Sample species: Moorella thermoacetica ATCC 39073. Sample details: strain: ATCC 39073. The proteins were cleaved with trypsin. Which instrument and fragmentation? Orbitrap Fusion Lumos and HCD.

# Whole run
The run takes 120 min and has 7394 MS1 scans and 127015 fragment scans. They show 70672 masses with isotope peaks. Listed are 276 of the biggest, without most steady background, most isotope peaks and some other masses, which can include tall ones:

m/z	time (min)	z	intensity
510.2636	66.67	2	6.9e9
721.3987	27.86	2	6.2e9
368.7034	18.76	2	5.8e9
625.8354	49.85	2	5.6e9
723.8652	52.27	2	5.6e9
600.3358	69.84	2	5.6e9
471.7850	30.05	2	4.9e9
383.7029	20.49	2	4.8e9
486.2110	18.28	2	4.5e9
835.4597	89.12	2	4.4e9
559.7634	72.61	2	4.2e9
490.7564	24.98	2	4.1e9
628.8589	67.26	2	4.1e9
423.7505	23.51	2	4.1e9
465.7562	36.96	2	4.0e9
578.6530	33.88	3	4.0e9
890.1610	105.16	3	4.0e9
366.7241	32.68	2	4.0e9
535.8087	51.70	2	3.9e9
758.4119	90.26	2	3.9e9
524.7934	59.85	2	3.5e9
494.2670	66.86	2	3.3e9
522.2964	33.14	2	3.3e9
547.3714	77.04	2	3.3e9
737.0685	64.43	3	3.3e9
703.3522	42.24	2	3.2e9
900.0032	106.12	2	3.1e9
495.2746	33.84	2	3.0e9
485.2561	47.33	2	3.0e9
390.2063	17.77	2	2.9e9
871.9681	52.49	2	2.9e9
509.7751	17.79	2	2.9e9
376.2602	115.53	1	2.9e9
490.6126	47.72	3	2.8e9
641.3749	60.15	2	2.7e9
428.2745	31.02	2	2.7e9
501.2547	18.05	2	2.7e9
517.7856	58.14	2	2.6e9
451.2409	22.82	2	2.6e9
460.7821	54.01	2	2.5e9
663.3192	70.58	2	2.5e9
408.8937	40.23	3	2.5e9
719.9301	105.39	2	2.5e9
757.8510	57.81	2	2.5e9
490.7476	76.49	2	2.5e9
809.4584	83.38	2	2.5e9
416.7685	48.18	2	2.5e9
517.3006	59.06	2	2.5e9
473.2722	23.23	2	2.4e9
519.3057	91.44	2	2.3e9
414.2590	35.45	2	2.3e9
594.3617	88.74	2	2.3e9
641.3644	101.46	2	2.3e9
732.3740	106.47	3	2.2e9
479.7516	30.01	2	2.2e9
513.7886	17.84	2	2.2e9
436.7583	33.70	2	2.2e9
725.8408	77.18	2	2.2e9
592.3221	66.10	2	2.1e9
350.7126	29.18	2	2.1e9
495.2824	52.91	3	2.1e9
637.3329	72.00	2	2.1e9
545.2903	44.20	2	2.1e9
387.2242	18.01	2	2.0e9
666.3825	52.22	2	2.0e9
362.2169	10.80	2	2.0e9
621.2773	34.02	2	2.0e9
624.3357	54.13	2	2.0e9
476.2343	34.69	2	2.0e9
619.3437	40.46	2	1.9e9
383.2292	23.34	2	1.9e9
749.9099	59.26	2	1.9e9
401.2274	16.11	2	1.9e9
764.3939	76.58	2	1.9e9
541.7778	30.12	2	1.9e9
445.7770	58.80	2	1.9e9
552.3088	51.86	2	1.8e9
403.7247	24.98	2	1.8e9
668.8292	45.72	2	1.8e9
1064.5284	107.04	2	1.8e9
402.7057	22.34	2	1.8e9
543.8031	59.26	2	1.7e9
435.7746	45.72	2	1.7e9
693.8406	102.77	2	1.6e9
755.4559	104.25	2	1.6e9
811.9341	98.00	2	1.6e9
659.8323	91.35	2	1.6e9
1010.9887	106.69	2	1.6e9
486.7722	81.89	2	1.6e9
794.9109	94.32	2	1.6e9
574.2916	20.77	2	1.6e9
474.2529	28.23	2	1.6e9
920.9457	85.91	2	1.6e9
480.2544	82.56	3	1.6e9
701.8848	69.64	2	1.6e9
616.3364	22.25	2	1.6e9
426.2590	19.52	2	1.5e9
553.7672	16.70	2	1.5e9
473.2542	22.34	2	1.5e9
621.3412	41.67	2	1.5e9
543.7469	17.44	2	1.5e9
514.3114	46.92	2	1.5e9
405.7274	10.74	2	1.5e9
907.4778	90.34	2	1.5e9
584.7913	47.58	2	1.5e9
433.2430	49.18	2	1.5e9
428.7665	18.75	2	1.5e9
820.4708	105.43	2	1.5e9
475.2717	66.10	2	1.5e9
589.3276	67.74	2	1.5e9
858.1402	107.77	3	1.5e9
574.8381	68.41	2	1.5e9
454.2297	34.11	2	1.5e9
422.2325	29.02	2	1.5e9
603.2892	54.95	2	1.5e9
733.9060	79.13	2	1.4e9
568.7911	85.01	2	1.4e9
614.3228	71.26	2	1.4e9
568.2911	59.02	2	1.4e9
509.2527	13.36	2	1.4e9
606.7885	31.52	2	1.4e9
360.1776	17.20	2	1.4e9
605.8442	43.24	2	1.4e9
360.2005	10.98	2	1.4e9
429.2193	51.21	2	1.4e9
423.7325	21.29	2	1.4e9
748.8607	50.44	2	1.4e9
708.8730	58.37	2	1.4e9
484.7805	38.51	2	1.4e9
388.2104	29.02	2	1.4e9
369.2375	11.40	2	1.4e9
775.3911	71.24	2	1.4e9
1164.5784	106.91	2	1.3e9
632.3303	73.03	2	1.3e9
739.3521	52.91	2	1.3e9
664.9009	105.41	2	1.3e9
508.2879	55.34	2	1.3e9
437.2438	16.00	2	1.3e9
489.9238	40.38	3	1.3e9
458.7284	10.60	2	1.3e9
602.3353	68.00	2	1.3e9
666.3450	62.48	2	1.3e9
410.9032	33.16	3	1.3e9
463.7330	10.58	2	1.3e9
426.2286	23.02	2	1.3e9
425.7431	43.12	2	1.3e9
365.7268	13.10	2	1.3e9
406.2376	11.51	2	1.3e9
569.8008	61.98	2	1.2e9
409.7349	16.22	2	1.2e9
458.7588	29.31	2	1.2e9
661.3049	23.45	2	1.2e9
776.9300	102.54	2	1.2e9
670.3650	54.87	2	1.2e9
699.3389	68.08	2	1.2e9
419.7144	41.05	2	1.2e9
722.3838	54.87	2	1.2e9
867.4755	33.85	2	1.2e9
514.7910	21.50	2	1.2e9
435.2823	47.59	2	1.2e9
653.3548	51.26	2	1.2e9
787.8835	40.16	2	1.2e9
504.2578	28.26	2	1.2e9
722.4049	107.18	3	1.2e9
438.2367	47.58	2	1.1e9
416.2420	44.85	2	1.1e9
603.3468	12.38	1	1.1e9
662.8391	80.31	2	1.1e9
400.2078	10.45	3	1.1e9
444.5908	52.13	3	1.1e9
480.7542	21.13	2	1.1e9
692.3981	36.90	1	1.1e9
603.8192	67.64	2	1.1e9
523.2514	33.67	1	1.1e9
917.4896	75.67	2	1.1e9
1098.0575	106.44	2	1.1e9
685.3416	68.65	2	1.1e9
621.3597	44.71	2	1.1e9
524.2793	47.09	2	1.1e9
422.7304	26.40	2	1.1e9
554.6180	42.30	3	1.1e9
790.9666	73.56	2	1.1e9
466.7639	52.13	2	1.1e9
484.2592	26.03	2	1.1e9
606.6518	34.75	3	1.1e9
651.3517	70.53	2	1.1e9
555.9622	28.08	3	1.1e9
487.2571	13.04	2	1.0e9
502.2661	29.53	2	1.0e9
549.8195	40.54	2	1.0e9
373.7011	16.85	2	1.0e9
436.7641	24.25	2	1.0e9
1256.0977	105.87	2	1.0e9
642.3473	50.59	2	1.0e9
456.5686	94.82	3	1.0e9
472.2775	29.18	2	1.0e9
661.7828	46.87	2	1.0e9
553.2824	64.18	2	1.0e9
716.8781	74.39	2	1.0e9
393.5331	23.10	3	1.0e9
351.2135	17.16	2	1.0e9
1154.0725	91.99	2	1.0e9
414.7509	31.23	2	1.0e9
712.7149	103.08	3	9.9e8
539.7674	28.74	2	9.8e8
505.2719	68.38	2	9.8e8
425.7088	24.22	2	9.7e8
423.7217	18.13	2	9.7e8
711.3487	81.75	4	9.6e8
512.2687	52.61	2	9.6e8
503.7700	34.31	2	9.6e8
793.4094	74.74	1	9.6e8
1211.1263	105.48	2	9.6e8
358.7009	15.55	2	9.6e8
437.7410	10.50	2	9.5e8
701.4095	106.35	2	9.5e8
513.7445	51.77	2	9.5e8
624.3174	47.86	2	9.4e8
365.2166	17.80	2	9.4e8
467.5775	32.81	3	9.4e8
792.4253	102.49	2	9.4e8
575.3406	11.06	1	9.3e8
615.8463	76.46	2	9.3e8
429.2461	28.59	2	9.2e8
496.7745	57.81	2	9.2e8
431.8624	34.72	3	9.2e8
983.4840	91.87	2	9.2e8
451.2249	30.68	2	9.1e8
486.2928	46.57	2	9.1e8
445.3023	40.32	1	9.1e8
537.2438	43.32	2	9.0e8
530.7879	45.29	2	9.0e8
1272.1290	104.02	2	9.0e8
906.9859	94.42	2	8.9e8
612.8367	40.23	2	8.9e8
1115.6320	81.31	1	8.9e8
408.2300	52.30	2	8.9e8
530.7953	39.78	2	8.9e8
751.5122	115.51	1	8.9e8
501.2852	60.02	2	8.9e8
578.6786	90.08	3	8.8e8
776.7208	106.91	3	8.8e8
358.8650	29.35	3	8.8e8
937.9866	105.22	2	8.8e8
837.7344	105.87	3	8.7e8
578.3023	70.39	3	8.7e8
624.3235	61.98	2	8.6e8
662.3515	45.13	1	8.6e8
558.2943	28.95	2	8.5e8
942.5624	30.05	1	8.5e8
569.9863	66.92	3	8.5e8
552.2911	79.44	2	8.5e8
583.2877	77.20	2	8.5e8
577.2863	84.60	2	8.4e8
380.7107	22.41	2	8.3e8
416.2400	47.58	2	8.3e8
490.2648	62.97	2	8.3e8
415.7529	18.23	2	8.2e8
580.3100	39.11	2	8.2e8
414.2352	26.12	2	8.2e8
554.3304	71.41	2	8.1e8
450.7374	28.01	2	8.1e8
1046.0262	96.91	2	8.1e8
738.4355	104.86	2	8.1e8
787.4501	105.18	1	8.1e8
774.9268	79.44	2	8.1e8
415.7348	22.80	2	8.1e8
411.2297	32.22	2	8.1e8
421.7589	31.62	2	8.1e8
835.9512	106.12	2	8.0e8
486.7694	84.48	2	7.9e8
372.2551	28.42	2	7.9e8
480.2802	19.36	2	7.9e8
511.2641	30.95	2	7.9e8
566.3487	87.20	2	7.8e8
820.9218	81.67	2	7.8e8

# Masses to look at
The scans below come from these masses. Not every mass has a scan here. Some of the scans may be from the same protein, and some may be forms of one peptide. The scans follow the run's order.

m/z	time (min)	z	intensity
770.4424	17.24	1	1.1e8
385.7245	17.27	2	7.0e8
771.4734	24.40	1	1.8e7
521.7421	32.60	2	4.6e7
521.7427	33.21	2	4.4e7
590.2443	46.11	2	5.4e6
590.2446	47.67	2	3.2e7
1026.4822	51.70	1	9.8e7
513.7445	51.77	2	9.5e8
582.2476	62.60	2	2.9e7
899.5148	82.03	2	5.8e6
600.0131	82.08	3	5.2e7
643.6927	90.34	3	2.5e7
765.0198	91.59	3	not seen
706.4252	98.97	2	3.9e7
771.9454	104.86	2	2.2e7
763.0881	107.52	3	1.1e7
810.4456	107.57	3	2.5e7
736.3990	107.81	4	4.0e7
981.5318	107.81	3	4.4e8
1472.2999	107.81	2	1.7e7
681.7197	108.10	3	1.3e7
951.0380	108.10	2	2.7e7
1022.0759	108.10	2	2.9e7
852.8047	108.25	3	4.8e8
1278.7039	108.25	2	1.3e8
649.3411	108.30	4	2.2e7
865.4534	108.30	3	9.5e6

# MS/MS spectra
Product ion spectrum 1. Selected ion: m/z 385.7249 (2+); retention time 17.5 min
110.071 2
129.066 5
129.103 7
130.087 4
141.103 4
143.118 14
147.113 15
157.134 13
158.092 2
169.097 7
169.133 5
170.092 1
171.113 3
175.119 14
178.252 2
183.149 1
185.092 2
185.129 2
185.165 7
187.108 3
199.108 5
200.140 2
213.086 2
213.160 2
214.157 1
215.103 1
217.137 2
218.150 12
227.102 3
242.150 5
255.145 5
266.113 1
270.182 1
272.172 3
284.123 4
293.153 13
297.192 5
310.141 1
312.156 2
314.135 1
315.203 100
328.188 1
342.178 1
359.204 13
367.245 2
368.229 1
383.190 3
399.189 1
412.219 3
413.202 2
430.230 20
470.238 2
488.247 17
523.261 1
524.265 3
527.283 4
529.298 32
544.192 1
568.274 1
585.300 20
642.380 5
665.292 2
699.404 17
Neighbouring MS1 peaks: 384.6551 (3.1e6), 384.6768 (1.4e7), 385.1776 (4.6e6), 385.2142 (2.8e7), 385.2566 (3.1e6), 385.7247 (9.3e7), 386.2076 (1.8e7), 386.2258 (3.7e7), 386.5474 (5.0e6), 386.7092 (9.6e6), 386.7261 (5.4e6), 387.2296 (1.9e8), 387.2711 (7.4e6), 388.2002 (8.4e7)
Peak labels: 129.066 = b2; 129.103 = y1-18; 130.087 = y1-17; 141.103 = internal-PA-28; 143.118 = internal-GI-28; 147.113 = y1; 169.097 = internal-PA; 171.113 = internal-GI; 185.092 = internal-DP-28; 185.165 = internal-IV-28; 187.108 = internal-VD-28; 200.140 = y2-18; 213.086 = internal-DP; 213.160 = internal-IV; 214.157 = a3; 215.103 = internal-VD; 218.150 = y2; 242.150 = b3; 270.182 = internal-GIV; 284.123 = internal-DPA; 297.192 = y3-18; 312.156 = internal-VDP; 315.203 = y3; 328.188 = internal-IVD; 383.190 = internal-VDPA; 412.219 = y4-18; 413.202 = y4-17; 430.230 = y4; 529.298 = y5; 642.380 = y6; 699.404 = y7
Shortlist:
1. AGIVDPAK (very strong, 99%)
Protein: Chaperonin GroEL 1 (groEL1, Q2RL13)

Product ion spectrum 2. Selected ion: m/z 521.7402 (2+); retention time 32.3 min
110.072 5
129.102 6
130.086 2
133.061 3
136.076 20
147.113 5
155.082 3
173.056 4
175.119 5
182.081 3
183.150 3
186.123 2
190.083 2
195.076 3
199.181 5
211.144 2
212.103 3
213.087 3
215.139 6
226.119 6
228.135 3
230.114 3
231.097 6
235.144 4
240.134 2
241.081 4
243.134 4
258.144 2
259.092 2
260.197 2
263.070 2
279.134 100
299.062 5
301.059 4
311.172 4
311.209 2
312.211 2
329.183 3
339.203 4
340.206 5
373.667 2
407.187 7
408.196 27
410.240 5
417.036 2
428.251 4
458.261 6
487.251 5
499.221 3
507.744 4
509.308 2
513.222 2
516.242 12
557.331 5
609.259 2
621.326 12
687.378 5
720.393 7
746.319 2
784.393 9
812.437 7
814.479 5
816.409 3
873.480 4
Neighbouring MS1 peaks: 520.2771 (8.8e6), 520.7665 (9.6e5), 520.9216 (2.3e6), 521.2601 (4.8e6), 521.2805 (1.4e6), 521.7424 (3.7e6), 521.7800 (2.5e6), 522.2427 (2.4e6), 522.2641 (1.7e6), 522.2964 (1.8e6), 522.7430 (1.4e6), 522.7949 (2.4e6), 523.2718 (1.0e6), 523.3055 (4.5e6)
Peak labels: 129.102 = y1-18; 130.086 = y1-17; 136.076 = imm Y; 147.113 = y1; 231.097 = a2; 241.081 = b2-18; 259.092 = b2; 260.197 = y2; 311.172 = y5^2; 458.261 = y4-64; 513.222 = precursor-17^2; 557.331 = y5-64; 621.326 = y5; 720.393 = y6-64; 784.393 = y6
Shortlist:
1. EEYVDM[Oxidation]IK (strong, 90%)
Protein: Chaperonin GroEL 1 (groEL1, Q2RL13)

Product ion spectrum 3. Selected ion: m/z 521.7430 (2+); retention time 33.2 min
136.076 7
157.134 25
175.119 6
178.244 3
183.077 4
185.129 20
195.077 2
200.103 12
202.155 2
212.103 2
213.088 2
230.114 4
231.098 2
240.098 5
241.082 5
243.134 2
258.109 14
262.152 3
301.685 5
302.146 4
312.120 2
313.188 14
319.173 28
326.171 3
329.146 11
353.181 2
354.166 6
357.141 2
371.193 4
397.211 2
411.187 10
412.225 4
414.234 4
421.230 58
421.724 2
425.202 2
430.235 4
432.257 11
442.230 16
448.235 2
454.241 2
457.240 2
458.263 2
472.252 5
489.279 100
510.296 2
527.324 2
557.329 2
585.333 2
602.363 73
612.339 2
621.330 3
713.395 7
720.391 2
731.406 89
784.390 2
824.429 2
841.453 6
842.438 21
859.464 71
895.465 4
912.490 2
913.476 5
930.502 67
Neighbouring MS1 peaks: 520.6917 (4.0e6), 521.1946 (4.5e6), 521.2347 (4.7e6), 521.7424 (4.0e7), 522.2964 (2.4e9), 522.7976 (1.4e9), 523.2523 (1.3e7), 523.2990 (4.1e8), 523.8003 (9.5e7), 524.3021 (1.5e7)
Peak labels: 136.076 = imm Y; 231.098 = a2; 241.082 = b2-18; 458.263 = y4-64; 557.329 = y5-64; 621.330 = y5; 720.391 = y6-64; 784.390 = y6
Shortlist:
1. EEYVDM[Oxidation]IK (strong, 90%)
Protein: Chaperonin GroEL 1 (groEL1, Q2RL13)
Probably co-isolated: IAQEIGLGSR (2+), giving 175.119 = y1; 185.129 = b2; 262.152 = y2; 313.188 = b3; 319.173 = y3; 432.257 = y4; 442.230 = b4; 489.279 = y5; 602.363 = y6; 612.339 = b6; 731.406 = y7; 859.464 = y8; 930.502 = y9

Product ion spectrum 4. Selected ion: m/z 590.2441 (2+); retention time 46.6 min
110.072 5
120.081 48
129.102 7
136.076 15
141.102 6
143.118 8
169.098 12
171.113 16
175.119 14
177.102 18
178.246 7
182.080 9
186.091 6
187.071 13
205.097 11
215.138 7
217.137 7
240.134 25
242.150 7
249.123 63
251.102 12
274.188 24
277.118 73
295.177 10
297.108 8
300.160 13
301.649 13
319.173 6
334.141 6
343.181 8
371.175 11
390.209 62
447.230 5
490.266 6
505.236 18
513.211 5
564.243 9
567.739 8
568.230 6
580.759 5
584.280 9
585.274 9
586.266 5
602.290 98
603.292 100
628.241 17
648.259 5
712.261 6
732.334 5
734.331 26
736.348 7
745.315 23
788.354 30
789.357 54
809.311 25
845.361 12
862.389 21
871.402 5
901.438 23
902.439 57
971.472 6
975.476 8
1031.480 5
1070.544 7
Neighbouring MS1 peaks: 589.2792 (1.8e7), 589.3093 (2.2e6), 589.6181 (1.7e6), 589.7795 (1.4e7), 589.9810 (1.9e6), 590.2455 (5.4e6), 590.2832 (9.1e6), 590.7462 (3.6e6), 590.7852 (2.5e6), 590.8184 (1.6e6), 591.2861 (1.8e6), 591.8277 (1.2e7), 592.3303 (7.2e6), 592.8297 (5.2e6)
Peak labels: 136.076 = imm Y; 141.102 = a2; 169.098 = b2; 182.080 = y1; 240.134 = b3; 297.108 = y2; 343.181 = a4; 371.175 = b4; 648.259 = y7-64; 712.261 = y7; 736.348 = b9; 745.315 = y8-64; 809.311 = y8
Shortlist:
1. APAMPPGGGM[Oxidation]DY (strong, 90%)
Protein: Chaperonin GroEL 1 (groEL1, Q2RL13)
Probably co-isolated: FELGEPDASGR (2+), giving 175.119 = y1; 277.118 = b2; 319.173 = y3; 390.209 = y4; 505.236 = y5; 602.290 = y6; 788.354 = y8; 901.438 = y9

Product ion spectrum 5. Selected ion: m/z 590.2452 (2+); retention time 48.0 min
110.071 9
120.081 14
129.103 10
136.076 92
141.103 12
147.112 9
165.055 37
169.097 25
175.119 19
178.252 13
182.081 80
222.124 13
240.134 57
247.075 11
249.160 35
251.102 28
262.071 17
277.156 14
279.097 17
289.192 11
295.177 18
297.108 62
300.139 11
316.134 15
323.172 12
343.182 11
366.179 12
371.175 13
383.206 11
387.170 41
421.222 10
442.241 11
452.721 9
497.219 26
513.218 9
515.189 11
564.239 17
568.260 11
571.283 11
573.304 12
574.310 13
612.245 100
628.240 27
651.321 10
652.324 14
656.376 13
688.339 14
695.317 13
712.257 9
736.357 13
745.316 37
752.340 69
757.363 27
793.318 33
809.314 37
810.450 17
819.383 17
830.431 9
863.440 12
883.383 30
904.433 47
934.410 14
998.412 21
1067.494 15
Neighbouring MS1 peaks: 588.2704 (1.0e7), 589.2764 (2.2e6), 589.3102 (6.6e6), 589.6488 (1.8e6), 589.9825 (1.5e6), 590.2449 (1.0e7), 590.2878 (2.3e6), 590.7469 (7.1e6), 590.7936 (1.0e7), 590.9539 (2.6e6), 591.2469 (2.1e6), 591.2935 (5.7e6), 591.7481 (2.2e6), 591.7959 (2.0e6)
The same precursor as scan 4. A modification may sit on another residue here, which would move the fragments between the two sites. Shared peaks include scan 4's b2, b3, y1 and y2.
Peak labels: 136.076 = imm Y; 141.103 = a2; 169.097 = b2; 182.081 = y1; 222.124 = b3-18; 240.134 = b3; 279.097 = y2-18; 297.108 = y2; 316.134 = internal-PAM[Oxidation]; 323.172 = b4-64; 366.179 = internal-PPGGG; 387.170 = b4; 497.219 = internal-PPGGGM; 515.189 = internal-PGGGMD; 688.339 = b9-64; 695.317 = b8; 752.340 = b9; 793.318 = y8; 819.383 = b10-64; 883.383 = b10; 934.410 = b11-64; 998.412 = b11
Shortlist:
1. APAM[Oxidation]PPGGGMDY (moderate, 80%)
2. APAMPPGGGM[Oxidation]DY (very weak, 10%)
3. APAMPP[Oxidation]GGGMDY (very weak, 5%)
Protein: Chaperonin GroEL 1 (groEL1, Q2RL13)

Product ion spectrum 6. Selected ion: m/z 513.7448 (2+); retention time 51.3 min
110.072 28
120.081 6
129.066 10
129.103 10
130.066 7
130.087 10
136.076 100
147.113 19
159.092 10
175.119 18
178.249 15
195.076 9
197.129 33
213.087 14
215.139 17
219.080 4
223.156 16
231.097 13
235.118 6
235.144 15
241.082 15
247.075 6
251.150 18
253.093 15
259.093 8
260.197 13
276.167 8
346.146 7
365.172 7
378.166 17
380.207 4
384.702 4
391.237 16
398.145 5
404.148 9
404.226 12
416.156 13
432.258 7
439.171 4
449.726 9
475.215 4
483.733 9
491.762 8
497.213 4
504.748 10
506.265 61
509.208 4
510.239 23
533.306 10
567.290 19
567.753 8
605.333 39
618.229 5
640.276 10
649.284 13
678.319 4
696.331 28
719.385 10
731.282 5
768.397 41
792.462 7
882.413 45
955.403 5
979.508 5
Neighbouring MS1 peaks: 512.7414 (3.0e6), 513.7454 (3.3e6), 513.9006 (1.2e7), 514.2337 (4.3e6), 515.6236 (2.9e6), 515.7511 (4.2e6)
Relative to scan 2, this peptide measures about 15.99 Da lighter. Shared peaks include scan 2's b2, y1 and y2. Moved by the same mass: scan 2's y5 to 605.333, y6 to 768.397.
Peak labels: 129.103 = y1-18; 130.087 = y1-17; 136.076 = imm Y; 147.113 = y1; 231.097 = a2; 241.082 = b2-18; 259.093 = b2; 260.197 = y2; 346.146 = internal-VDM; 378.166 = internal-YVD; 384.702 = y6^2; 391.237 = y3; 404.148 = b3-18; 506.265 = y4; 509.208 = internal-YVDM; 605.333 = y5; 768.397 = y6
Shortlist:
1. EEYVDMIK (very strong, 99%)
Protein: Chaperonin GroEL 1 (groEL1, Q2RL13)

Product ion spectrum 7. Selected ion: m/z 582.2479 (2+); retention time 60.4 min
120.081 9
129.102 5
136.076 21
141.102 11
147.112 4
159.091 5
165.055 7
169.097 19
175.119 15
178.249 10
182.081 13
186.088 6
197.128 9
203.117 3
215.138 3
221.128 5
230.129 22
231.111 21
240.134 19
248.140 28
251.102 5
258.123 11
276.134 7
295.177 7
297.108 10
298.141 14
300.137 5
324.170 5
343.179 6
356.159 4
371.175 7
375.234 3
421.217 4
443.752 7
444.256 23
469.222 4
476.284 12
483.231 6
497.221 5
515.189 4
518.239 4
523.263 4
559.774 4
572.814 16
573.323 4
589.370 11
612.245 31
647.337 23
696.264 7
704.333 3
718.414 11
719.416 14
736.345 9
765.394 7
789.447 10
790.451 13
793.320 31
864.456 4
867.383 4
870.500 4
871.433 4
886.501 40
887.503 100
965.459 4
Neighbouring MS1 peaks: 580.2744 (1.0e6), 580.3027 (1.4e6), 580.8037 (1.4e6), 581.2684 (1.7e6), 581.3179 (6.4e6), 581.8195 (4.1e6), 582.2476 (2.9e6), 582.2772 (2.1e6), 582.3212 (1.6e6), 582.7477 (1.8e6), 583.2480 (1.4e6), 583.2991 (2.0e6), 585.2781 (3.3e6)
Compared with scan 4, the neutral mass is about 15.99 Da lighter. Recurring here: that scan's b2, b3, b4, b9, y1 and y2. Moved by the same mass: that scan's y7 to 696.264, y8 to 793.320.
Peak labels: 136.076 = imm Y; 141.102 = a2; 169.097 = b2; 182.081 = y1; 240.134 = b3; 297.108 = y2; 300.137 = internal-PAM; 343.179 = a4; 371.175 = b4; 497.221 = internal-PPGGGM; 515.189 = internal-PGGGMD; 696.264 = y7; 736.345 = b9; 793.320 = y8; 867.383 = b10
Shortlist:
1. APAMPPGGGMDY (very strong, 99%)
Protein: Chaperonin GroEL 1 (groEL1, Q2RL13)
Probably co-isolated: QFPAEITISR (2+), giving 175.119 = y1; 276.134 = b2; 375.234 = y3; 476.284 = y4; 589.370 = y5; 718.414 = y6; 789.447 = y7; 886.501 = y8

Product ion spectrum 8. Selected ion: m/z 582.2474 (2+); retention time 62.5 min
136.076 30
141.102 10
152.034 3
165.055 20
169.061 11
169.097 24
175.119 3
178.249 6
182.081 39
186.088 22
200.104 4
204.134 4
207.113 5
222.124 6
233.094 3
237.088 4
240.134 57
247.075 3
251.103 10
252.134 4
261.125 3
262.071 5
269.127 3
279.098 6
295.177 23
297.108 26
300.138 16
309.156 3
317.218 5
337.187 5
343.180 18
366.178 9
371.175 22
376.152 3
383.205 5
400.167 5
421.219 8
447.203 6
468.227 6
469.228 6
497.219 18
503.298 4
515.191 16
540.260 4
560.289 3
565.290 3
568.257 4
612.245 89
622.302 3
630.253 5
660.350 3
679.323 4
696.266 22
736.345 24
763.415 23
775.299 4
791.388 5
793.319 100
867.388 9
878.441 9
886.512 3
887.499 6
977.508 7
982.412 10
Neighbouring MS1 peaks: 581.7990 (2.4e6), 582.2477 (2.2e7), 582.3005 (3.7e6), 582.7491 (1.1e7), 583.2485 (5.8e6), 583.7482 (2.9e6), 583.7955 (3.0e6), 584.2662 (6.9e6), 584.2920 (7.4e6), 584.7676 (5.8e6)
Same precursor as scan 7, but 2 min later. The peaks in common include scan 7's b3, b4, b9, b10, y1, y2, y7 and y8.
Peak labels: 136.076 = imm Y; 141.102 = a2; 169.097 = b2; 182.081 = y1; 222.124 = b3-18; 240.134 = b3; 247.075 = internal-MD; 252.134 = internal-PPG; 269.127 = internal-PGGG; 279.098 = y2-18; 297.108 = y2; 300.138 = internal-PAM; 309.156 = internal-PPGG; 343.180 = a4; 366.178 = internal-PPGGG; 371.175 = b4; 400.167 = internal-PGGGM; 468.227 = b5; 497.219 = internal-PPGGGM; 515.191 = internal-PGGGMD; 622.302 = b7; 679.323 = b8; 696.266 = y7; 736.345 = b9; 793.319 = y8; 867.388 = b10; 982.412 = b11
Shortlist:
1. APAMPPGGGMDY (very strong, 99%)
Protein: Chaperonin GroEL 1 (groEL1, Q2RL13)
Probably co-isolated: GQVDPYWLGK (2+), giving 186.088 = b2; 204.134 = y2; 317.218 = y3; 503.298 = y4; 763.415 = y6; 878.441 = y7; 977.508 = y8

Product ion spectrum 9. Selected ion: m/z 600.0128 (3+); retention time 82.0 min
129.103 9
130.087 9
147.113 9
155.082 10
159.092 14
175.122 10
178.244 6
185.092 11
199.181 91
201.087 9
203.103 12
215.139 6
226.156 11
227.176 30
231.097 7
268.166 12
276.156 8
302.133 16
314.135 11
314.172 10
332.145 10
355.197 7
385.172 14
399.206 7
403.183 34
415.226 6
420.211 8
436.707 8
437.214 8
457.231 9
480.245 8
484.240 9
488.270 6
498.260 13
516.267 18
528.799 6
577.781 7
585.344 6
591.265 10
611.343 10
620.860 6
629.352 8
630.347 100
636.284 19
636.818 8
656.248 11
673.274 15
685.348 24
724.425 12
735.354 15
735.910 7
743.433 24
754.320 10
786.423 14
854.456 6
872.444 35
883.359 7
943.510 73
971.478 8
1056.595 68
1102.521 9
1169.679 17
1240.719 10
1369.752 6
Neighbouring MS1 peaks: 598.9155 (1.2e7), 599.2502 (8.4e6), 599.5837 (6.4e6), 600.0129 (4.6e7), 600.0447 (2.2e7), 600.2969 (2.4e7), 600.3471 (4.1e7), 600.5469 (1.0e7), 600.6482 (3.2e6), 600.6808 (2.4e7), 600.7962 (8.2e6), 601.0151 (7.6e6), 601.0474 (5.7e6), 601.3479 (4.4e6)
Peak labels: 129.103 = y1-18; 130.087 = y1-17; 147.113 = y1; 199.181 = a2; 201.087 = internal-EA; 203.103 = y3^2; 215.139 = internal-LT; 226.156 = internal-PK; 227.176 = b2; 231.097 = internal-TE; 276.156 = y2; 302.133 = internal-TEA; 314.135 = internal-TTE-18; 314.172 = internal-EAI; 332.145 = internal-TTE; 355.197 = internal-PKE; 403.183 = internal-TTEA; 484.240 = internal-PKEE; 516.267 = y4-17; 528.799 = y9^2; 585.344 = y10^2; 611.343 = b6-18; 620.860 = y11^2; 629.352 = b6; 630.347 = y5; 724.425 = b7-18; 735.910 = y13^2; 743.433 = y6; 854.456 = y7-18; 943.510 = y8; 1056.595 = y9; 1169.679 = y10; 1240.719 = y11; 1369.752 = y12
Shortlist:
1. LLTTEAIIAEIPKEEK (very strong, 99%)
Protein: Chaperonin GroEL 1 (groEL1, Q2RL13)

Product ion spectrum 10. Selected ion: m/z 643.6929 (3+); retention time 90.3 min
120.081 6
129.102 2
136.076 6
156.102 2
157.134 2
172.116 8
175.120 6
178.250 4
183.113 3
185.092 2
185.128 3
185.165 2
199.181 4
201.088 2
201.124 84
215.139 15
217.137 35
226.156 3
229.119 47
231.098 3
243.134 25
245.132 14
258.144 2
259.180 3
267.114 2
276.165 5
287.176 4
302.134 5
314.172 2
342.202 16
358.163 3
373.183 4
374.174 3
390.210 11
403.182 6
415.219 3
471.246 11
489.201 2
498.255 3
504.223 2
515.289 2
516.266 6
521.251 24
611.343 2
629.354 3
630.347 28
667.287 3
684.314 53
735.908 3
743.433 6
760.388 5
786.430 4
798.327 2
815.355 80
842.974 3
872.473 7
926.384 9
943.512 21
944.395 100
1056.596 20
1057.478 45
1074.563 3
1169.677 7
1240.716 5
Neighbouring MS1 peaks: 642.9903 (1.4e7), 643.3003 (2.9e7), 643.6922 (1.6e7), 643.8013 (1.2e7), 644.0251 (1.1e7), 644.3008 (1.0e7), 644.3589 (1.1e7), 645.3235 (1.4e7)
Compared with scan 9, this peptide measures about 131.04 Da heavier. Shared peaks include scan 9's y5, y6, y8, y9, y10, y11 and y13^2. Shifted by that mass: scan 9's b6 to 760.388 (b7 here).
Peak labels: 129.102 = y1-18; 217.137 = a2; 245.132 = b2; 258.144 = y2-18; 302.134 = internal-TEA; 314.172 = internal-EAI; 403.182 = internal-TTEA; 415.219 = internal-TEAI; 516.266 = y4-17; 630.347 = y5; 735.908 = y13^2; 743.433 = y6; 760.388 = b7; 786.430 = y14^2; 842.974 = y15^2; 872.473 = y7; 943.512 = y8; 1056.596 = y9; 1169.677 = y10; 1240.716 = y11
Shortlist:
1. MLLTTEAIIAEIPKEEK (very strong, 99%)
Protein: Chaperonin GroEL 1 (groEL1, Q2RL13)

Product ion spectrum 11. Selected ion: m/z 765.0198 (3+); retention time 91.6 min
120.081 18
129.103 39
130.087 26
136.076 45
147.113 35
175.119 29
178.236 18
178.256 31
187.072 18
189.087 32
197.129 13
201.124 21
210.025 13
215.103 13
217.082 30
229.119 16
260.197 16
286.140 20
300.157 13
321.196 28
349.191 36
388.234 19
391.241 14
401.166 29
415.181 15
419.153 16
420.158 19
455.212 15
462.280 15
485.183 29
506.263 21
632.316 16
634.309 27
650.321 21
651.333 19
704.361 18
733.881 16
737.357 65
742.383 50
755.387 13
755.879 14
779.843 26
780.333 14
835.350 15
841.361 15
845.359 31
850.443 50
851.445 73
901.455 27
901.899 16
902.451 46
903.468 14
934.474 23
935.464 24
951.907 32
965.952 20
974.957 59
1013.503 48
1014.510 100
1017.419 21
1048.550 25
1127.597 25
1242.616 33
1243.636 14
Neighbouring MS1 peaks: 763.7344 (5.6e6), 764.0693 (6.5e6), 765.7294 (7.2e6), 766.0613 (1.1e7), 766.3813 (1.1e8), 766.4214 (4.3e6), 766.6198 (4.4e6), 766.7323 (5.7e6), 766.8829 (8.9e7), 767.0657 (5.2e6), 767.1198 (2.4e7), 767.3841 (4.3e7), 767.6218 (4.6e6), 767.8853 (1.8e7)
Peak labels: 120.081 = imm F; 129.103 = y1-18; 130.087 = y1-17; 136.076 = imm Y; 147.113 = y1; 189.087 = a2; 217.082 = b2; 260.197 = y2; 391.241 = y3; 506.263 = y4; 951.907 = b17^2; 965.952 = y17-18^2; 974.957 = y17^2; 1017.419 = b18^2
Shortlist:
1. SEQPGIGFDAVKEEYVDMIK with a calcium ion in place of two protons (+37.947 Da); the site is not settled (weak, 40%)
2. other (weak, 60%)
Protein: Chaperonin GroEL 1 (groEL1, Q2RL13), if the peptide is right

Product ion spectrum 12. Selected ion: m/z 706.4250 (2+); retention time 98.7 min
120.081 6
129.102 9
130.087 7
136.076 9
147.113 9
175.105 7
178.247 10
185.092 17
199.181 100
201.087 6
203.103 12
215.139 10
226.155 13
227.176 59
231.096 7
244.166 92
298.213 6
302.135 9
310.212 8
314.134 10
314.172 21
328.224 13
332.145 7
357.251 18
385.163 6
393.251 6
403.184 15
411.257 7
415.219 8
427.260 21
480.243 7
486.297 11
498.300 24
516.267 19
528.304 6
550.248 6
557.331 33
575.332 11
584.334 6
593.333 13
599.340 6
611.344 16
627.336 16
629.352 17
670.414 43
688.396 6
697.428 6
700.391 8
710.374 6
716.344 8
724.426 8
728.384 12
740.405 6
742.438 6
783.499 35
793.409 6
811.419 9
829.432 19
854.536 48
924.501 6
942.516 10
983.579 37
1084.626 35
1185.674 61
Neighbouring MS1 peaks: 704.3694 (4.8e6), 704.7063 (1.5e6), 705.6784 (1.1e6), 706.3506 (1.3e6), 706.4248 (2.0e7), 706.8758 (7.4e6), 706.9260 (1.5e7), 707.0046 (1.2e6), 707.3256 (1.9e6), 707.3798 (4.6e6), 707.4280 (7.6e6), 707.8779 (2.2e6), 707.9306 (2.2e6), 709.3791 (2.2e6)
Relative to scan 9, the neutral mass is about 386.18 Da lighter. Recurring here: that scan's b2, b6 and y1. Moved by the same mass: that scan's y5 to 244.166 (y2 here), y6 to 357.251 (y3 here), y8 to 557.331 (y5 here), y9 to 670.414 (y6 here), y10 to 783.499 (y7 here).
Peak labels: 129.102 = y1-18; 130.087 = y1-17; 147.113 = y1; 185.092 = internal-TT-18; 199.181 = a2; 201.087 = internal-EA; 203.103 = internal-TT; 215.139 = internal-LT; 226.155 = y2-18; 227.176 = b2; 231.096 = internal-TE; 244.166 = y2; 298.213 = internal-AII; 302.135 = internal-TEA; 310.212 = b3-18; 314.134 = internal-TTE-18; 314.172 = internal-EAI; 328.224 = b3; 332.145 = internal-TTE; 357.251 = y3; 403.184 = internal-TTEA; 411.257 = b4-18; 415.219 = internal-TEAI; 486.297 = y4; 557.331 = y5; 584.334 = y11-18^2; 611.344 = b6-18; 629.352 = b6; 670.414 = y6; 724.426 = b7-18; 742.438 = b7; 783.499 = y7; 854.536 = y8; 983.579 = y9; 1084.626 = y10; 1185.674 = y11
Shortlist:
1. LLTTEAIIAEIPK (very strong, 99%)
Protein: Chaperonin GroEL 1 (groEL1, Q2RL13)

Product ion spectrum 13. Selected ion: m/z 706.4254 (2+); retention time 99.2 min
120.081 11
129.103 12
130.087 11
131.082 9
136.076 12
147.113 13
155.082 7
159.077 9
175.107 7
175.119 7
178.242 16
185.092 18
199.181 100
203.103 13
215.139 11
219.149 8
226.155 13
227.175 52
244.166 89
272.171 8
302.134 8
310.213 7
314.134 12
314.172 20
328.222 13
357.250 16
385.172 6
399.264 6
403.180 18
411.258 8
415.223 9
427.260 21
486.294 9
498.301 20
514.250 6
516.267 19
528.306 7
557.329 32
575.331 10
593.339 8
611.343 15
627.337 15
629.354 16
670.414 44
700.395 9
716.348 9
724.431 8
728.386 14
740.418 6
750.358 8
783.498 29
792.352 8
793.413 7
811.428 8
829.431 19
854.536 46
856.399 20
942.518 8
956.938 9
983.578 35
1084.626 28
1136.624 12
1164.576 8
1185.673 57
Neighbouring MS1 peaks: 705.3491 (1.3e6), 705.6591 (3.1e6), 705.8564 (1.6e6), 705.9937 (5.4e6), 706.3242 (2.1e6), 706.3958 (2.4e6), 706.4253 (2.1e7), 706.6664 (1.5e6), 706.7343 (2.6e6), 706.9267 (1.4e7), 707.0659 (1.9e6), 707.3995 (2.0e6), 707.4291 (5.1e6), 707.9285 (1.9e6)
Same precursor as scan 12. The peaks in common include scan 12's y4, y5, y6, y7, y8, y9, y10 and y11.
Peak labels: 129.103 = y1-18; 130.087 = y1-17; 147.113 = y1; 175.107 = internal-TT-28; 185.092 = internal-TT-18; 199.181 = a2; 203.103 = internal-TT; 215.139 = internal-LT; 226.155 = y2-18; 227.175 = b2; 244.166 = y2; 302.134 = internal-TEA; 310.213 = b3-18; 314.172 = internal-EAI; 328.222 = b3; 357.250 = y3; 403.180 = internal-TTEA; 411.258 = b4-18; 486.294 = y4; 557.329 = y5; 593.339 = y11^2; 611.343 = b6-18; 629.354 = b6; 670.414 = y6; 724.431 = b7-18; 783.498 = y7; 854.536 = y8; 983.578 = y9; 1084.626 = y10; 1185.673 = y11
Shortlist:
1. LLTTEAIIAEIPK (very strong, 99%)
Protein: Chaperonin GroEL 1 (groEL1, Q2RL13)

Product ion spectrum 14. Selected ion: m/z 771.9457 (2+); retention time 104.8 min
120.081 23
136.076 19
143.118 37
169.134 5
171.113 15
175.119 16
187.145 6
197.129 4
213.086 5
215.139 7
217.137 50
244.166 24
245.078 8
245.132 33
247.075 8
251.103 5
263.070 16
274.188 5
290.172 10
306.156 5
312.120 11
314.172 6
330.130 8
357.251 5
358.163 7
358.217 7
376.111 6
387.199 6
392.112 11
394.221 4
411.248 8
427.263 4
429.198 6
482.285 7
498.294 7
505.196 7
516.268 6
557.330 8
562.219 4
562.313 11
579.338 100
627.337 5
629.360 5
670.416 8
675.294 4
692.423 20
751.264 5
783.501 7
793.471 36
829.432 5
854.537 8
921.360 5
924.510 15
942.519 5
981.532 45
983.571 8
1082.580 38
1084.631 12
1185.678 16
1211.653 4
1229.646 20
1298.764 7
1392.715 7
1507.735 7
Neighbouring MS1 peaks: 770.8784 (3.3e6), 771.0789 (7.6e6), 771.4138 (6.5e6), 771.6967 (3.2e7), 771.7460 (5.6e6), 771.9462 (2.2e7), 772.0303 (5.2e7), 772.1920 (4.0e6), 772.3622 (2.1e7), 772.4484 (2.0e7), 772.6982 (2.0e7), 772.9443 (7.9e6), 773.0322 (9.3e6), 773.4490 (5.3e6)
Relative to scan 13, the neutral mass is about 131.04 Da heavier. The peaks in common include that scan's y2, y3, y5, y6, y7, y8, y10 and y11. Shifted by that mass: scan 13's b2 to 358.217 (b3 here).
Peak labels: 217.137 = a2; 244.166 = y2; 245.132 = b2; 314.172 = internal-EAI; 357.251 = y3; 358.217 = b3; 557.330 = y5; 670.416 = y6; 783.501 = y7; 854.537 = y8; 1084.631 = y10; 1185.678 = y11; 1298.764 = y12
Shortlist:
1. MLLTTEAIIAEIPK (very strong, 99%)
Protein: Chaperonin GroEL 1 (groEL1, Q2RL13)

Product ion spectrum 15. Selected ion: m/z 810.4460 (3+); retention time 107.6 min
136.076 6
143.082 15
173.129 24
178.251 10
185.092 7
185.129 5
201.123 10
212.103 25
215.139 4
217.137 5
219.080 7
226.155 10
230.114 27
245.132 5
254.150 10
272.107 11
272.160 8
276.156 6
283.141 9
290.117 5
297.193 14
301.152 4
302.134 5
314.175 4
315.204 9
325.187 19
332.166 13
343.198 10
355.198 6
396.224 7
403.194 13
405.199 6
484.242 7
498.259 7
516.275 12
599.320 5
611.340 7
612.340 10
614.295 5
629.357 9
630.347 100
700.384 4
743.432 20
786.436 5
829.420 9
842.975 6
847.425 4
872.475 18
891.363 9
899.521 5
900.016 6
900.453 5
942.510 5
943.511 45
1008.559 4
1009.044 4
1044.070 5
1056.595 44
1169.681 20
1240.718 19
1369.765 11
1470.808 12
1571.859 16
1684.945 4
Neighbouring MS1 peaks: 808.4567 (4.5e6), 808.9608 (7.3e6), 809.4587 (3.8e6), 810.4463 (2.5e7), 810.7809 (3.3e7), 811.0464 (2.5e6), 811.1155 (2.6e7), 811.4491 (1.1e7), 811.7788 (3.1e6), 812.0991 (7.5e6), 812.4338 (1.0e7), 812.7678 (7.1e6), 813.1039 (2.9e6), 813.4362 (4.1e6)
Against scan 10, this peptide measures about 500.26 Da heavier. Shared peaks include that scan's y6, y7, y8, y9, y10, y11, y14^2 and y15^2.
Peak labels: 143.082 = b2; 173.129 = internal-SI-28; 185.129 = internal-IA; 201.123 = internal-SI; 212.103 = b3-18; 215.139 = internal-LT; 217.137 = internal-ML-28; 219.080 = internal-SM; 226.155 = internal-PK; 230.114 = b3; 245.132 = internal-ML; 254.150 = internal-ASI-18; 272.107 = internal-ASM-18; 272.160 = internal-ASI; 276.156 = y2; 290.117 = internal-ASM; 302.134 = internal-TEA; 315.204 = a4; 325.187 = b4-18; 332.166 = internal-SML; 343.198 = b4; 355.198 = internal-PKE; 396.224 = b5-18; 405.199 = y3; 484.242 = internal-PKEE; 612.340 = y5-18; 614.295 = b7-18; 630.347 = y5; 743.432 = y6; 786.436 = y14^2; 842.975 = y15^2; 872.475 = y7; 899.521 = y16^2; 900.016 = y16^2+i; 943.511 = y8; 1008.559 = y18^2; 1044.070 = y19^2; 1056.595 = y9; 1169.681 = y10; 1240.718 = y11; 1369.765 = y12; 1470.808 = y13; 1571.859 = y14; 1684.945 = y15
Shortlist:
1. AASIASMLLTTEAIIAEIPKEEK (very strong, 99%)
Protein: Chaperonin GroEL 1 (groEL1, Q2RL13)

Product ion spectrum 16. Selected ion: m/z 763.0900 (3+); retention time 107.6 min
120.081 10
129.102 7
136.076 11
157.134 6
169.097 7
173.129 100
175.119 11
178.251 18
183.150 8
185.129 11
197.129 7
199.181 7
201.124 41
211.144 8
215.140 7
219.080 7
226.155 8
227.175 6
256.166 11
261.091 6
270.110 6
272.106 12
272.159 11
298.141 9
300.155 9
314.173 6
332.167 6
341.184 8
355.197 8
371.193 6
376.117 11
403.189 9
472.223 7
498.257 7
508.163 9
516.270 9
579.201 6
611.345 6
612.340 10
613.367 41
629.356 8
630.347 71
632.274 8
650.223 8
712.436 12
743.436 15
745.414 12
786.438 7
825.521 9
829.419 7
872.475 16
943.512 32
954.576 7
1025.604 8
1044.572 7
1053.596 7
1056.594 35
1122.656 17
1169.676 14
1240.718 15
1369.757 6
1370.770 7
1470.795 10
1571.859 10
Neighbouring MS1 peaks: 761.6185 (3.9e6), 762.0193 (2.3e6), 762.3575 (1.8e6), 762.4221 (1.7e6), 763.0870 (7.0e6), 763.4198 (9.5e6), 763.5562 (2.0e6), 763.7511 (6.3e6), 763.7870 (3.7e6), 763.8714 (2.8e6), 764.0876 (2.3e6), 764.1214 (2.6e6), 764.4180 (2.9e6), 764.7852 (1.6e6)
Against scan 15, this peptide measures about 142.07 Da lighter. Recurring here: that scan's y8, y9, y10, y11, y12, y13, y14 and y14^2. Shifted by that mass: scan 15's b4 to 201.124 (b2 here).
Peak labels: 129.102 = y1-18; 157.134 = internal-IA-28; 173.129 = a2; 183.150 = internal-IP-28; 185.129 = internal-IA; 197.129 = internal-LT-18; 199.181 = internal-LL-28; 201.124 = b2; 211.144 = internal-IP; 215.140 = internal-LT; 219.080 = internal-SM; 226.155 = internal-PK; 227.175 = internal-LL; 272.159 = b3; 314.173 = internal-EAI; 332.167 = internal-SML; 341.184 = b4-18; 355.197 = internal-PKE; 472.223 = b5-18; 516.270 = y4-17; 612.340 = y5-18; 630.347 = y5; 743.436 = y6; 786.438 = y14^2; 872.475 = y7; 943.512 = y8; 1056.594 = y9; 1169.676 = y10; 1240.718 = y11; 1369.757 = y12; 1370.770 = y12+i; 1470.795 = y13; 1571.859 = y14
Shortlist:
1. SIASMLLTTEAIIAEIPKEEK (very strong, 99%)
Protein: Chaperonin GroEL 1 (groEL1, Q2RL13)

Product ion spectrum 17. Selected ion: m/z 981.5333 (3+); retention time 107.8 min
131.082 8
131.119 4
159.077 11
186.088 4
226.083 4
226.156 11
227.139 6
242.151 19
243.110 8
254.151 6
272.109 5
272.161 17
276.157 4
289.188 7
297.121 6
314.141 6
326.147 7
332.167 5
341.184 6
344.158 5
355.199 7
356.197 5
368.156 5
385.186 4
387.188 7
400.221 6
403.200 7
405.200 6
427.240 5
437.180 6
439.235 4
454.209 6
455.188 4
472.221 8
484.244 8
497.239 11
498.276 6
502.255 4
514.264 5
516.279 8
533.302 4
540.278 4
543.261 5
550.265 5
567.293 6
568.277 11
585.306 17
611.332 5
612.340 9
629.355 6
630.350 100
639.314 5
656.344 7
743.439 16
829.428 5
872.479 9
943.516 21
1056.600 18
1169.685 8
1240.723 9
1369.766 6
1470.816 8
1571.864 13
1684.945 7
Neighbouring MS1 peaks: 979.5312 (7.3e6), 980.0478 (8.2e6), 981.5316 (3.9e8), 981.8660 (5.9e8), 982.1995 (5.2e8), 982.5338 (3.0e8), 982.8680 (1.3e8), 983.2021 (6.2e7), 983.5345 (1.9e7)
Relative to scan 15, this peptide measures about 513.26 Da heavier. The peaks in common include scan 15's y8, y9, y10, y11, y12, y13, y14 and y15. Moved by the same mass: that scan's b2 to 656.344 (b7 here).
Peak labels: 131.082 = a2; 159.077 = b2; 186.088 = internal-NA; 226.156 = internal-PK; 242.151 = internal-LQ; 243.110 = internal-QN; 254.151 = b3-18; 272.161 = b3; 276.157 = y2; 332.167 = internal-SML; 344.158 = internal-NAAS; 355.199 = internal-PKE; 356.197 = internal-LQN; 385.186 = internal-QNAA; 387.188 = y3-18; 400.221 = b4; 405.200 = y3; 484.244 = internal-PKEE; 497.239 = b5-17; 514.264 = b5; 567.293 = b6-18; 568.277 = b6-17; 585.306 = b6; 612.340 = y5-18; 630.350 = y5; 639.314 = b7-17; 656.344 = b7; 743.439 = y6; 872.479 = y7; 943.516 = y8; 1056.600 = y9; 1169.685 = y10; 1240.723 = y11; 1369.766 = y12; 1470.816 = y13; 1571.864 = y14; 1684.945 = y15
Shortlist:
1. SALQNAASIASMLLTTEAIIAEIPKEEK (very strong, 99%)
Protein: Chaperonin GroEL 1 (groEL1, Q2RL13)

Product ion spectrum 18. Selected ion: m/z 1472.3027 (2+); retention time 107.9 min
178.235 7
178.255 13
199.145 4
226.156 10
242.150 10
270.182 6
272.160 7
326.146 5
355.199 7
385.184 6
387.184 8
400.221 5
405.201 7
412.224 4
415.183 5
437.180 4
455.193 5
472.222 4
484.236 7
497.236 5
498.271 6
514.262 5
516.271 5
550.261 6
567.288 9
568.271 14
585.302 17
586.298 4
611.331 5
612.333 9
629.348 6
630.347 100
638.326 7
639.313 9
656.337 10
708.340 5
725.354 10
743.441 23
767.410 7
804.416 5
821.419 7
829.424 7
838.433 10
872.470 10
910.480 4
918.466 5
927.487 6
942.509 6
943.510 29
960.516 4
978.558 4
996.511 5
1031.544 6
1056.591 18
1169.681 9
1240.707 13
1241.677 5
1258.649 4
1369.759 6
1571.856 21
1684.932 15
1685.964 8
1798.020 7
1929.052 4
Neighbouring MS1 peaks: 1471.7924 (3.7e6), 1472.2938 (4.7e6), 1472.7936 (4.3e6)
Peak labels: 226.156 = internal-PK; 242.150 = internal-LQ; 272.160 = b3; 355.199 = internal-PKE; 385.184 = internal-QNAA; 387.184 = y3-18; 400.221 = b4; 405.201 = y3; 497.236 = b5-17; 514.262 = b5; 516.271 = y4-17; 567.288 = b6-18; 568.271 = b6-17; 585.302 = b6; 612.333 = y5-18; 630.347 = y5; 638.326 = b7-18; 639.313 = b7-17; 656.337 = b7; 725.354 = b8-18; 743.441 = y6; 838.433 = b9-18; 872.470 = y7; 910.480 = b10-17; 927.487 = b10; 943.510 = y8; 996.511 = b11-18; 1056.591 = y9; 1169.681 = y10; 1240.707 = y11; 1258.649 = b13; 1369.759 = y12; 1571.856 = y14; 1684.932 = y15; 1798.020 = y16; 1929.052 = y17
Shortlist:
1. SALQNAASIASMLLTTEAIIAEIPKEEK with an M+1 precursor (very strong, 99%)
Protein: Chaperonin GroEL 1 (groEL1, Q2RL13)

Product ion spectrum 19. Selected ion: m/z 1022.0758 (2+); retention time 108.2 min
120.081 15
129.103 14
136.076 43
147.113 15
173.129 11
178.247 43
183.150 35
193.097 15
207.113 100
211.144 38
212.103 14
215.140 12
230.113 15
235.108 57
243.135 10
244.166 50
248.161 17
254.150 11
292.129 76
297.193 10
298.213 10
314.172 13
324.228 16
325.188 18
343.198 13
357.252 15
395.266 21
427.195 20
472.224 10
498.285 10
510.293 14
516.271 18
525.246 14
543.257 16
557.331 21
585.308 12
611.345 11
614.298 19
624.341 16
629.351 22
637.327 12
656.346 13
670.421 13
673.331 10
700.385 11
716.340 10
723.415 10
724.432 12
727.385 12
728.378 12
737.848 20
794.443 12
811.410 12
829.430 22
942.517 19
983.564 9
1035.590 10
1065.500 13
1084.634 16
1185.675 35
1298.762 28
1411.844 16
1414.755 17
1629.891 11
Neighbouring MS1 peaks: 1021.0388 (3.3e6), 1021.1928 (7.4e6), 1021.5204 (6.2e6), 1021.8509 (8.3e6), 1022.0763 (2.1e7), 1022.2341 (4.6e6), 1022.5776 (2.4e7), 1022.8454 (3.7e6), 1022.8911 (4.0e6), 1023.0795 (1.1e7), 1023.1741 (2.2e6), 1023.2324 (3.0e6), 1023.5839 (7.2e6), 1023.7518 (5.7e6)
Compared with scan 15, the neutral mass is about 386.18 Da lighter. Shared peaks include scan 15's b3 and b4. Shifted by that mass: that scan's y5 to 244.166 (y2 here), y6 to 357.252 (y3 here), y8 to 557.331 (y5 here), y9 to 670.421 (y6 here), y13 to 1084.634 (y10 here).
Peak labels: 129.103 = y1-18; 147.113 = y1; 212.103 = b3-18; 230.113 = b3; 244.166 = y2; 298.213 = internal-AII; 314.172 = internal-EAI; 325.188 = b4-18; 343.198 = b4; 357.252 = y3; 557.331 = y5; 614.298 = b7-18; 670.421 = y6; 727.385 = b8-18; 942.517 = y18-17^2; 1084.634 = y10; 1185.675 = y11; 1298.762 = y12; 1411.844 = y13
Shortlist:
1. AASIASMLLTTEAIIAEIPK (very strong, 99%)
Protein: Chaperonin GroEL 1 (groEL1, Q2RL13)

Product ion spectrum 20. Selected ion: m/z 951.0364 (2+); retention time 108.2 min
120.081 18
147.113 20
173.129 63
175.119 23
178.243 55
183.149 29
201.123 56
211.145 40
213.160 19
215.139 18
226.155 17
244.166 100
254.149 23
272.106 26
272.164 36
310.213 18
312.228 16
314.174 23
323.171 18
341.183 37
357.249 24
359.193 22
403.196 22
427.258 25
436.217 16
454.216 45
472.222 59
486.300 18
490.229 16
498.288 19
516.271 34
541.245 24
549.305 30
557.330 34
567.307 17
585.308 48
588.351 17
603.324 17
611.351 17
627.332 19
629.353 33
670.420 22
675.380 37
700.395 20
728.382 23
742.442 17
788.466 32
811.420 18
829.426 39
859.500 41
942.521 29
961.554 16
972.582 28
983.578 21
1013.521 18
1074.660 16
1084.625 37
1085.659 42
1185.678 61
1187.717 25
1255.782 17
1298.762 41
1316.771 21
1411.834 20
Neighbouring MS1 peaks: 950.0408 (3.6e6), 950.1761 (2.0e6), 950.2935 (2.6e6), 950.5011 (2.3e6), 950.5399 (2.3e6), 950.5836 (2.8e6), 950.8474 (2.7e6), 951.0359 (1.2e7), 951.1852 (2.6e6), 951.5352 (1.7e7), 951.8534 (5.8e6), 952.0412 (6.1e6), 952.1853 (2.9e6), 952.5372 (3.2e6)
Against scan 19, this peptide measures about 142.08 Da lighter. Recurring here: that scan's y2, y3, y5, y6, y10, y11, y12 and y13. Moved by the same mass: scan 19's b4 to 201.123 (b2 here).
Peak labels: 147.113 = y1; 173.129 = a2; 183.149 = internal-IP-28; 201.123 = b2; 211.145 = internal-IP; 215.139 = internal-LT; 226.155 = y2-18; 244.166 = y2; 254.149 = b3-18; 272.164 = b3; 314.174 = internal-EAI; 341.183 = b4-18; 357.249 = y3; 359.193 = b4; 427.258 = internal-EAII; 472.222 = b5-18; 486.300 = y4; 490.229 = b5; 557.330 = y5; 585.308 = b6-18; 603.324 = b6; 670.420 = y6; 942.521 = precursor-17^2; 983.578 = y9; 1084.625 = y10; 1185.678 = y11; 1298.762 = y12; 1411.834 = y13
Shortlist:
1. SIASMLLTTEAIIAEIPK (very strong, 99%)
Protein: Chaperonin GroEL 1 (groEL1, Q2RL13)

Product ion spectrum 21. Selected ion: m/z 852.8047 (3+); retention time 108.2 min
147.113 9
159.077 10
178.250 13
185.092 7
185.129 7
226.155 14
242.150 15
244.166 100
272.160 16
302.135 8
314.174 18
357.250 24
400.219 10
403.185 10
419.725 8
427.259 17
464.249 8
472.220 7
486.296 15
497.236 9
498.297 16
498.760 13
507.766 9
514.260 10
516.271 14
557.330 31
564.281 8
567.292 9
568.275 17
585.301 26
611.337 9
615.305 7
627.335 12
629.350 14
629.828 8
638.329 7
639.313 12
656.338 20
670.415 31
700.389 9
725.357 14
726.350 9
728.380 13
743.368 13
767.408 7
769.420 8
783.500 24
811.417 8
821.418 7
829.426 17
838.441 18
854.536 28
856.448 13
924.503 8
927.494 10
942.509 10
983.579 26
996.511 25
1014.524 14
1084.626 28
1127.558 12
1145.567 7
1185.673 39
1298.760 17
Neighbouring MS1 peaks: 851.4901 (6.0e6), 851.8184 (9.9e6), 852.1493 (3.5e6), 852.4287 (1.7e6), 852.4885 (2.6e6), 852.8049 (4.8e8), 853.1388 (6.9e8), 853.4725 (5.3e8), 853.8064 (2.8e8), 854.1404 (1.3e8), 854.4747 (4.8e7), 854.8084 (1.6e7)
Against scan 17, the neutral mass is about 386.19 Da lighter. The peaks in common include that scan's b2, b3, b4, b5, b6 and b7. Shifted by that mass: that scan's y5 to 244.166 (y2 here), y6 to 357.250 (y3 here), y7 to 486.296 (y4 here), y8 to 557.330 (y5 here), y9 to 670.415 (y6 here).
Peak labels: 147.113 = y1; 159.077 = b2; 185.129 = internal-AL; 226.155 = y2-18; 242.150 = internal-LQ; 244.166 = y2; 272.160 = b3; 302.135 = internal-TEA; 314.174 = internal-EAI; 357.250 = y3; 400.219 = b4; 403.185 = internal-TTEA; 427.259 = internal-EAII; 486.296 = y4; 497.236 = b5-17; 514.260 = b5; 557.330 = y5; 567.292 = b6-18; 568.275 = b6-17; 585.301 = b6; 638.329 = b7-18; 639.313 = b7-17; 656.338 = b7; 670.415 = y6; 725.357 = b8-18; 726.350 = b8-17; 743.368 = b8; 783.500 = y7; 838.441 = b9-18; 854.536 = y8; 856.448 = b9; 927.494 = b10; 983.579 = y9; 996.511 = b11-18; 1014.524 = b11; 1084.626 = y10; 1127.558 = b12-18; 1145.567 = b12; 1185.673 = y11; 1298.760 = y12
Shortlist:
1. SALQNAASIASMLLTTEAIIAEIPK (very strong, 99%)
Protein: Chaperonin GroEL 1 (groEL1, Q2RL13)

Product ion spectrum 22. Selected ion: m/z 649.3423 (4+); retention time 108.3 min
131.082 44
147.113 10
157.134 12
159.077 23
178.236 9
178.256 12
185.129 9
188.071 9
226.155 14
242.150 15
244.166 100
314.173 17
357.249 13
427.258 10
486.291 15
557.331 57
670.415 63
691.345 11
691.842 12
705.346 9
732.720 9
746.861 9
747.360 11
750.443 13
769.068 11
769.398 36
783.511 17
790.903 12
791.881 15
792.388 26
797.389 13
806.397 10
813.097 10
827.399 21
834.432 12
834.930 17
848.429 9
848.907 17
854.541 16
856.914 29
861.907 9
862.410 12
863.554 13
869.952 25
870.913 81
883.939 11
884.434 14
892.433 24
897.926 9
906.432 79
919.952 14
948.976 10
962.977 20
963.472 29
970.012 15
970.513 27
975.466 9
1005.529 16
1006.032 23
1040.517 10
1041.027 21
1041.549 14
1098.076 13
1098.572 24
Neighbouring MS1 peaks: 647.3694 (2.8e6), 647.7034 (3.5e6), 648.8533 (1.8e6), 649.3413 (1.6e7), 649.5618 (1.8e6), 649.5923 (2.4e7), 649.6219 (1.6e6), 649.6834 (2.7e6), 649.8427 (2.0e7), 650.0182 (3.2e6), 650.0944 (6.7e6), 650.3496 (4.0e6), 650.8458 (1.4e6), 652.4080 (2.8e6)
Relative to scan 21, the neutral mass is about 37.95 Da heavier. The peaks in common include that scan's b2, y1, y2, y3, y4, y5, y6 and y8.
Peak labels: 131.082 = a2; 147.113 = y1; 159.077 = b2; 226.155 = y2-18; 244.166 = y2; 314.173 = internal-IAE; 357.249 = y3; 427.258 = internal-IIAE; 486.291 = y4; 557.331 = y5; 670.415 = y6; 834.432 = y15^2; 834.930 = y15^2+i; 854.541 = y8; 869.952 = y16^2; 970.012 = y18^2; 970.513 = y18^2+i; 1005.529 = y19^2; 1006.032 = y19^2+i; 1098.076 = y21^2; 1098.572 = y21^2+i
Shortlist:
1. SALQNAASIASMLLTTEAIIAEIPK + a calcium ion in place of two protons (+37.947 Da) (site open) (strong, 90%)
Protein: Chaperonin GroEL 1 (groEL1, Q2RL13)

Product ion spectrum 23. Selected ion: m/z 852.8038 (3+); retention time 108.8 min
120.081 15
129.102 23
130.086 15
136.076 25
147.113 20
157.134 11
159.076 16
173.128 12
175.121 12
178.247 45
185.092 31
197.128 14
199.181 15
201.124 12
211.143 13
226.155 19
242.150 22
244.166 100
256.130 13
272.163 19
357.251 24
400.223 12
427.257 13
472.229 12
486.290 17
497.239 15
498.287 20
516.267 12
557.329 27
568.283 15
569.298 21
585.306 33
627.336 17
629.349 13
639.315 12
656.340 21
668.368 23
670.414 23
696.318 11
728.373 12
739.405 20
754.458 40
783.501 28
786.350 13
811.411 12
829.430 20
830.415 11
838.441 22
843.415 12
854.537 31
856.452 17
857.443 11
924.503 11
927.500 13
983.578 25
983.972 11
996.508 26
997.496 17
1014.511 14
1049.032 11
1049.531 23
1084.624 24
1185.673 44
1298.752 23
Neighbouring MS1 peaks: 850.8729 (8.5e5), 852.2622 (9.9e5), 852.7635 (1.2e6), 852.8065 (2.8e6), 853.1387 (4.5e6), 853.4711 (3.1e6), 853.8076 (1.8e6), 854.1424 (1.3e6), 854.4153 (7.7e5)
The same precursor as scan 21. The peaks in common include scan 21's y5, y6, y7, y8, y9, y10, y11 and y12.
Peak labels: 129.102 = y1-18; 130.086 = y1-17; 147.113 = y1; 159.076 = b2; 173.128 = internal-SI-28; 201.124 = internal-SI; 211.143 = internal-IP; 226.155 = y2-18; 242.150 = internal-LQ; 244.166 = y2; 272.163 = b3; 357.251 = y3; 400.223 = b4; 427.257 = internal-EAII; 486.290 = y4; 497.239 = b5-17; 557.329 = y5; 568.283 = b6-17; 585.306 = b6; 639.315 = b7-17; 656.340 = b7; 670.414 = y6; 783.501 = y7; 838.441 = b9-18; 854.537 = y8; 856.452 = b9; 927.500 = b10; 983.578 = y9; 996.508 = b11-18; 997.496 = b11-17; 1014.511 = b11; 1084.624 = y10; 1185.673 = y11; 1298.752 = y12
Shortlist:
1. SALQNAASIASMLLTTEAIIAEIPK (very strong, 99%)
Protein: Chaperonin GroEL 1 (groEL1, Q2RL13)

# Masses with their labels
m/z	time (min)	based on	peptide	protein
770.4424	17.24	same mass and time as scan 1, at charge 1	AGIVDPAK	groEL1
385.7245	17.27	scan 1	AGIVDPAK	groEL1
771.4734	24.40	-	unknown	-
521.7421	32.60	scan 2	EEYVDM[Oxidation]IK	groEL1
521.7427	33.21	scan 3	EEYVDM[Oxidation]IK	groEL1
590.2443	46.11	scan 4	APAMPPGGGM[Oxidation]DY	groEL1
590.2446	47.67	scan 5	APAM[Oxidation]PPGGGMDY (site uncertain)	groEL1
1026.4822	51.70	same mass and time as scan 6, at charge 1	EEYVDMIK	groEL1
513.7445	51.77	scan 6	EEYVDMIK	groEL1
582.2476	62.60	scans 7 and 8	APAMPPGGGMDY	groEL1
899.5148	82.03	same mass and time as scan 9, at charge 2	LLTTEAIIAEIPKEEK	groEL1
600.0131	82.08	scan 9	LLTTEAIIAEIPKEEK	groEL1
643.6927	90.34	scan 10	MLLTTEAIIAEIPKEEK	groEL1
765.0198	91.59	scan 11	SEQPGIGFDAVKEEYVDMIK plus a calcium ion in place of two protons (+37.947 Da), site not determined (only a guess)	groEL1, if the peptide is right
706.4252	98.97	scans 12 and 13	LLTTEAIIAEIPK	groEL1
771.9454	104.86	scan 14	MLLTTEAIIAEIPK	groEL1
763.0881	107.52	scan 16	SIASMLLTTEAIIAEIPKEEK	groEL1
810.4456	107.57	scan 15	AASIASMLLTTEAIIAEIPKEEK	groEL1
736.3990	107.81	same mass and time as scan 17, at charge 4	SALQNAASIASMLLTTEAIIAEIPKEEK	groEL1
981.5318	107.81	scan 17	SALQNAASIASMLLTTEAIIAEIPKEEK	groEL1
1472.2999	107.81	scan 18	SALQNAASIASMLLTTEAIIAEIPKEEK with an M+1 precursor	groEL1
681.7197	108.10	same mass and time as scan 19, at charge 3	AASIASMLLTTEAIIAEIPK	groEL1
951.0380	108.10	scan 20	SIASMLLTTEAIIAEIPK	groEL1
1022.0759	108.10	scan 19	AASIASMLLTTEAIIAEIPK	groEL1
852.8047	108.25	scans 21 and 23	SALQNAASIASMLLTTEAIIAEIPK	groEL1
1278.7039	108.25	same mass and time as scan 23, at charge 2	SALQNAASIASMLLTTEAIIAEIPK	groEL1
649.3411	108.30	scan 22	SALQNAASIASMLLTTEAIIAEIPK + a calcium ion in place of two protons (+37.947 Da) (site open)	groEL1
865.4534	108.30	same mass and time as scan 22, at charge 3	SALQNAASIASMLLTTEAIIAEIPK, carrying a calcium ion in place of two protons (+37.947 Da) at an undetermined site	groEL1

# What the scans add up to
- Scans 1, 2, 3, 4, 5, 6, 7, 8, 9, 10, 12, 13, 14, 15, 16, 17, 18, 19, 20, 21, 22 and 23: 13 peptides of Chaperonin GroEL 1 (groEL1, Q2RL13). These scans cover residues 481-496 and 500-539 of its 539 residues. Scan 11 may belong here too.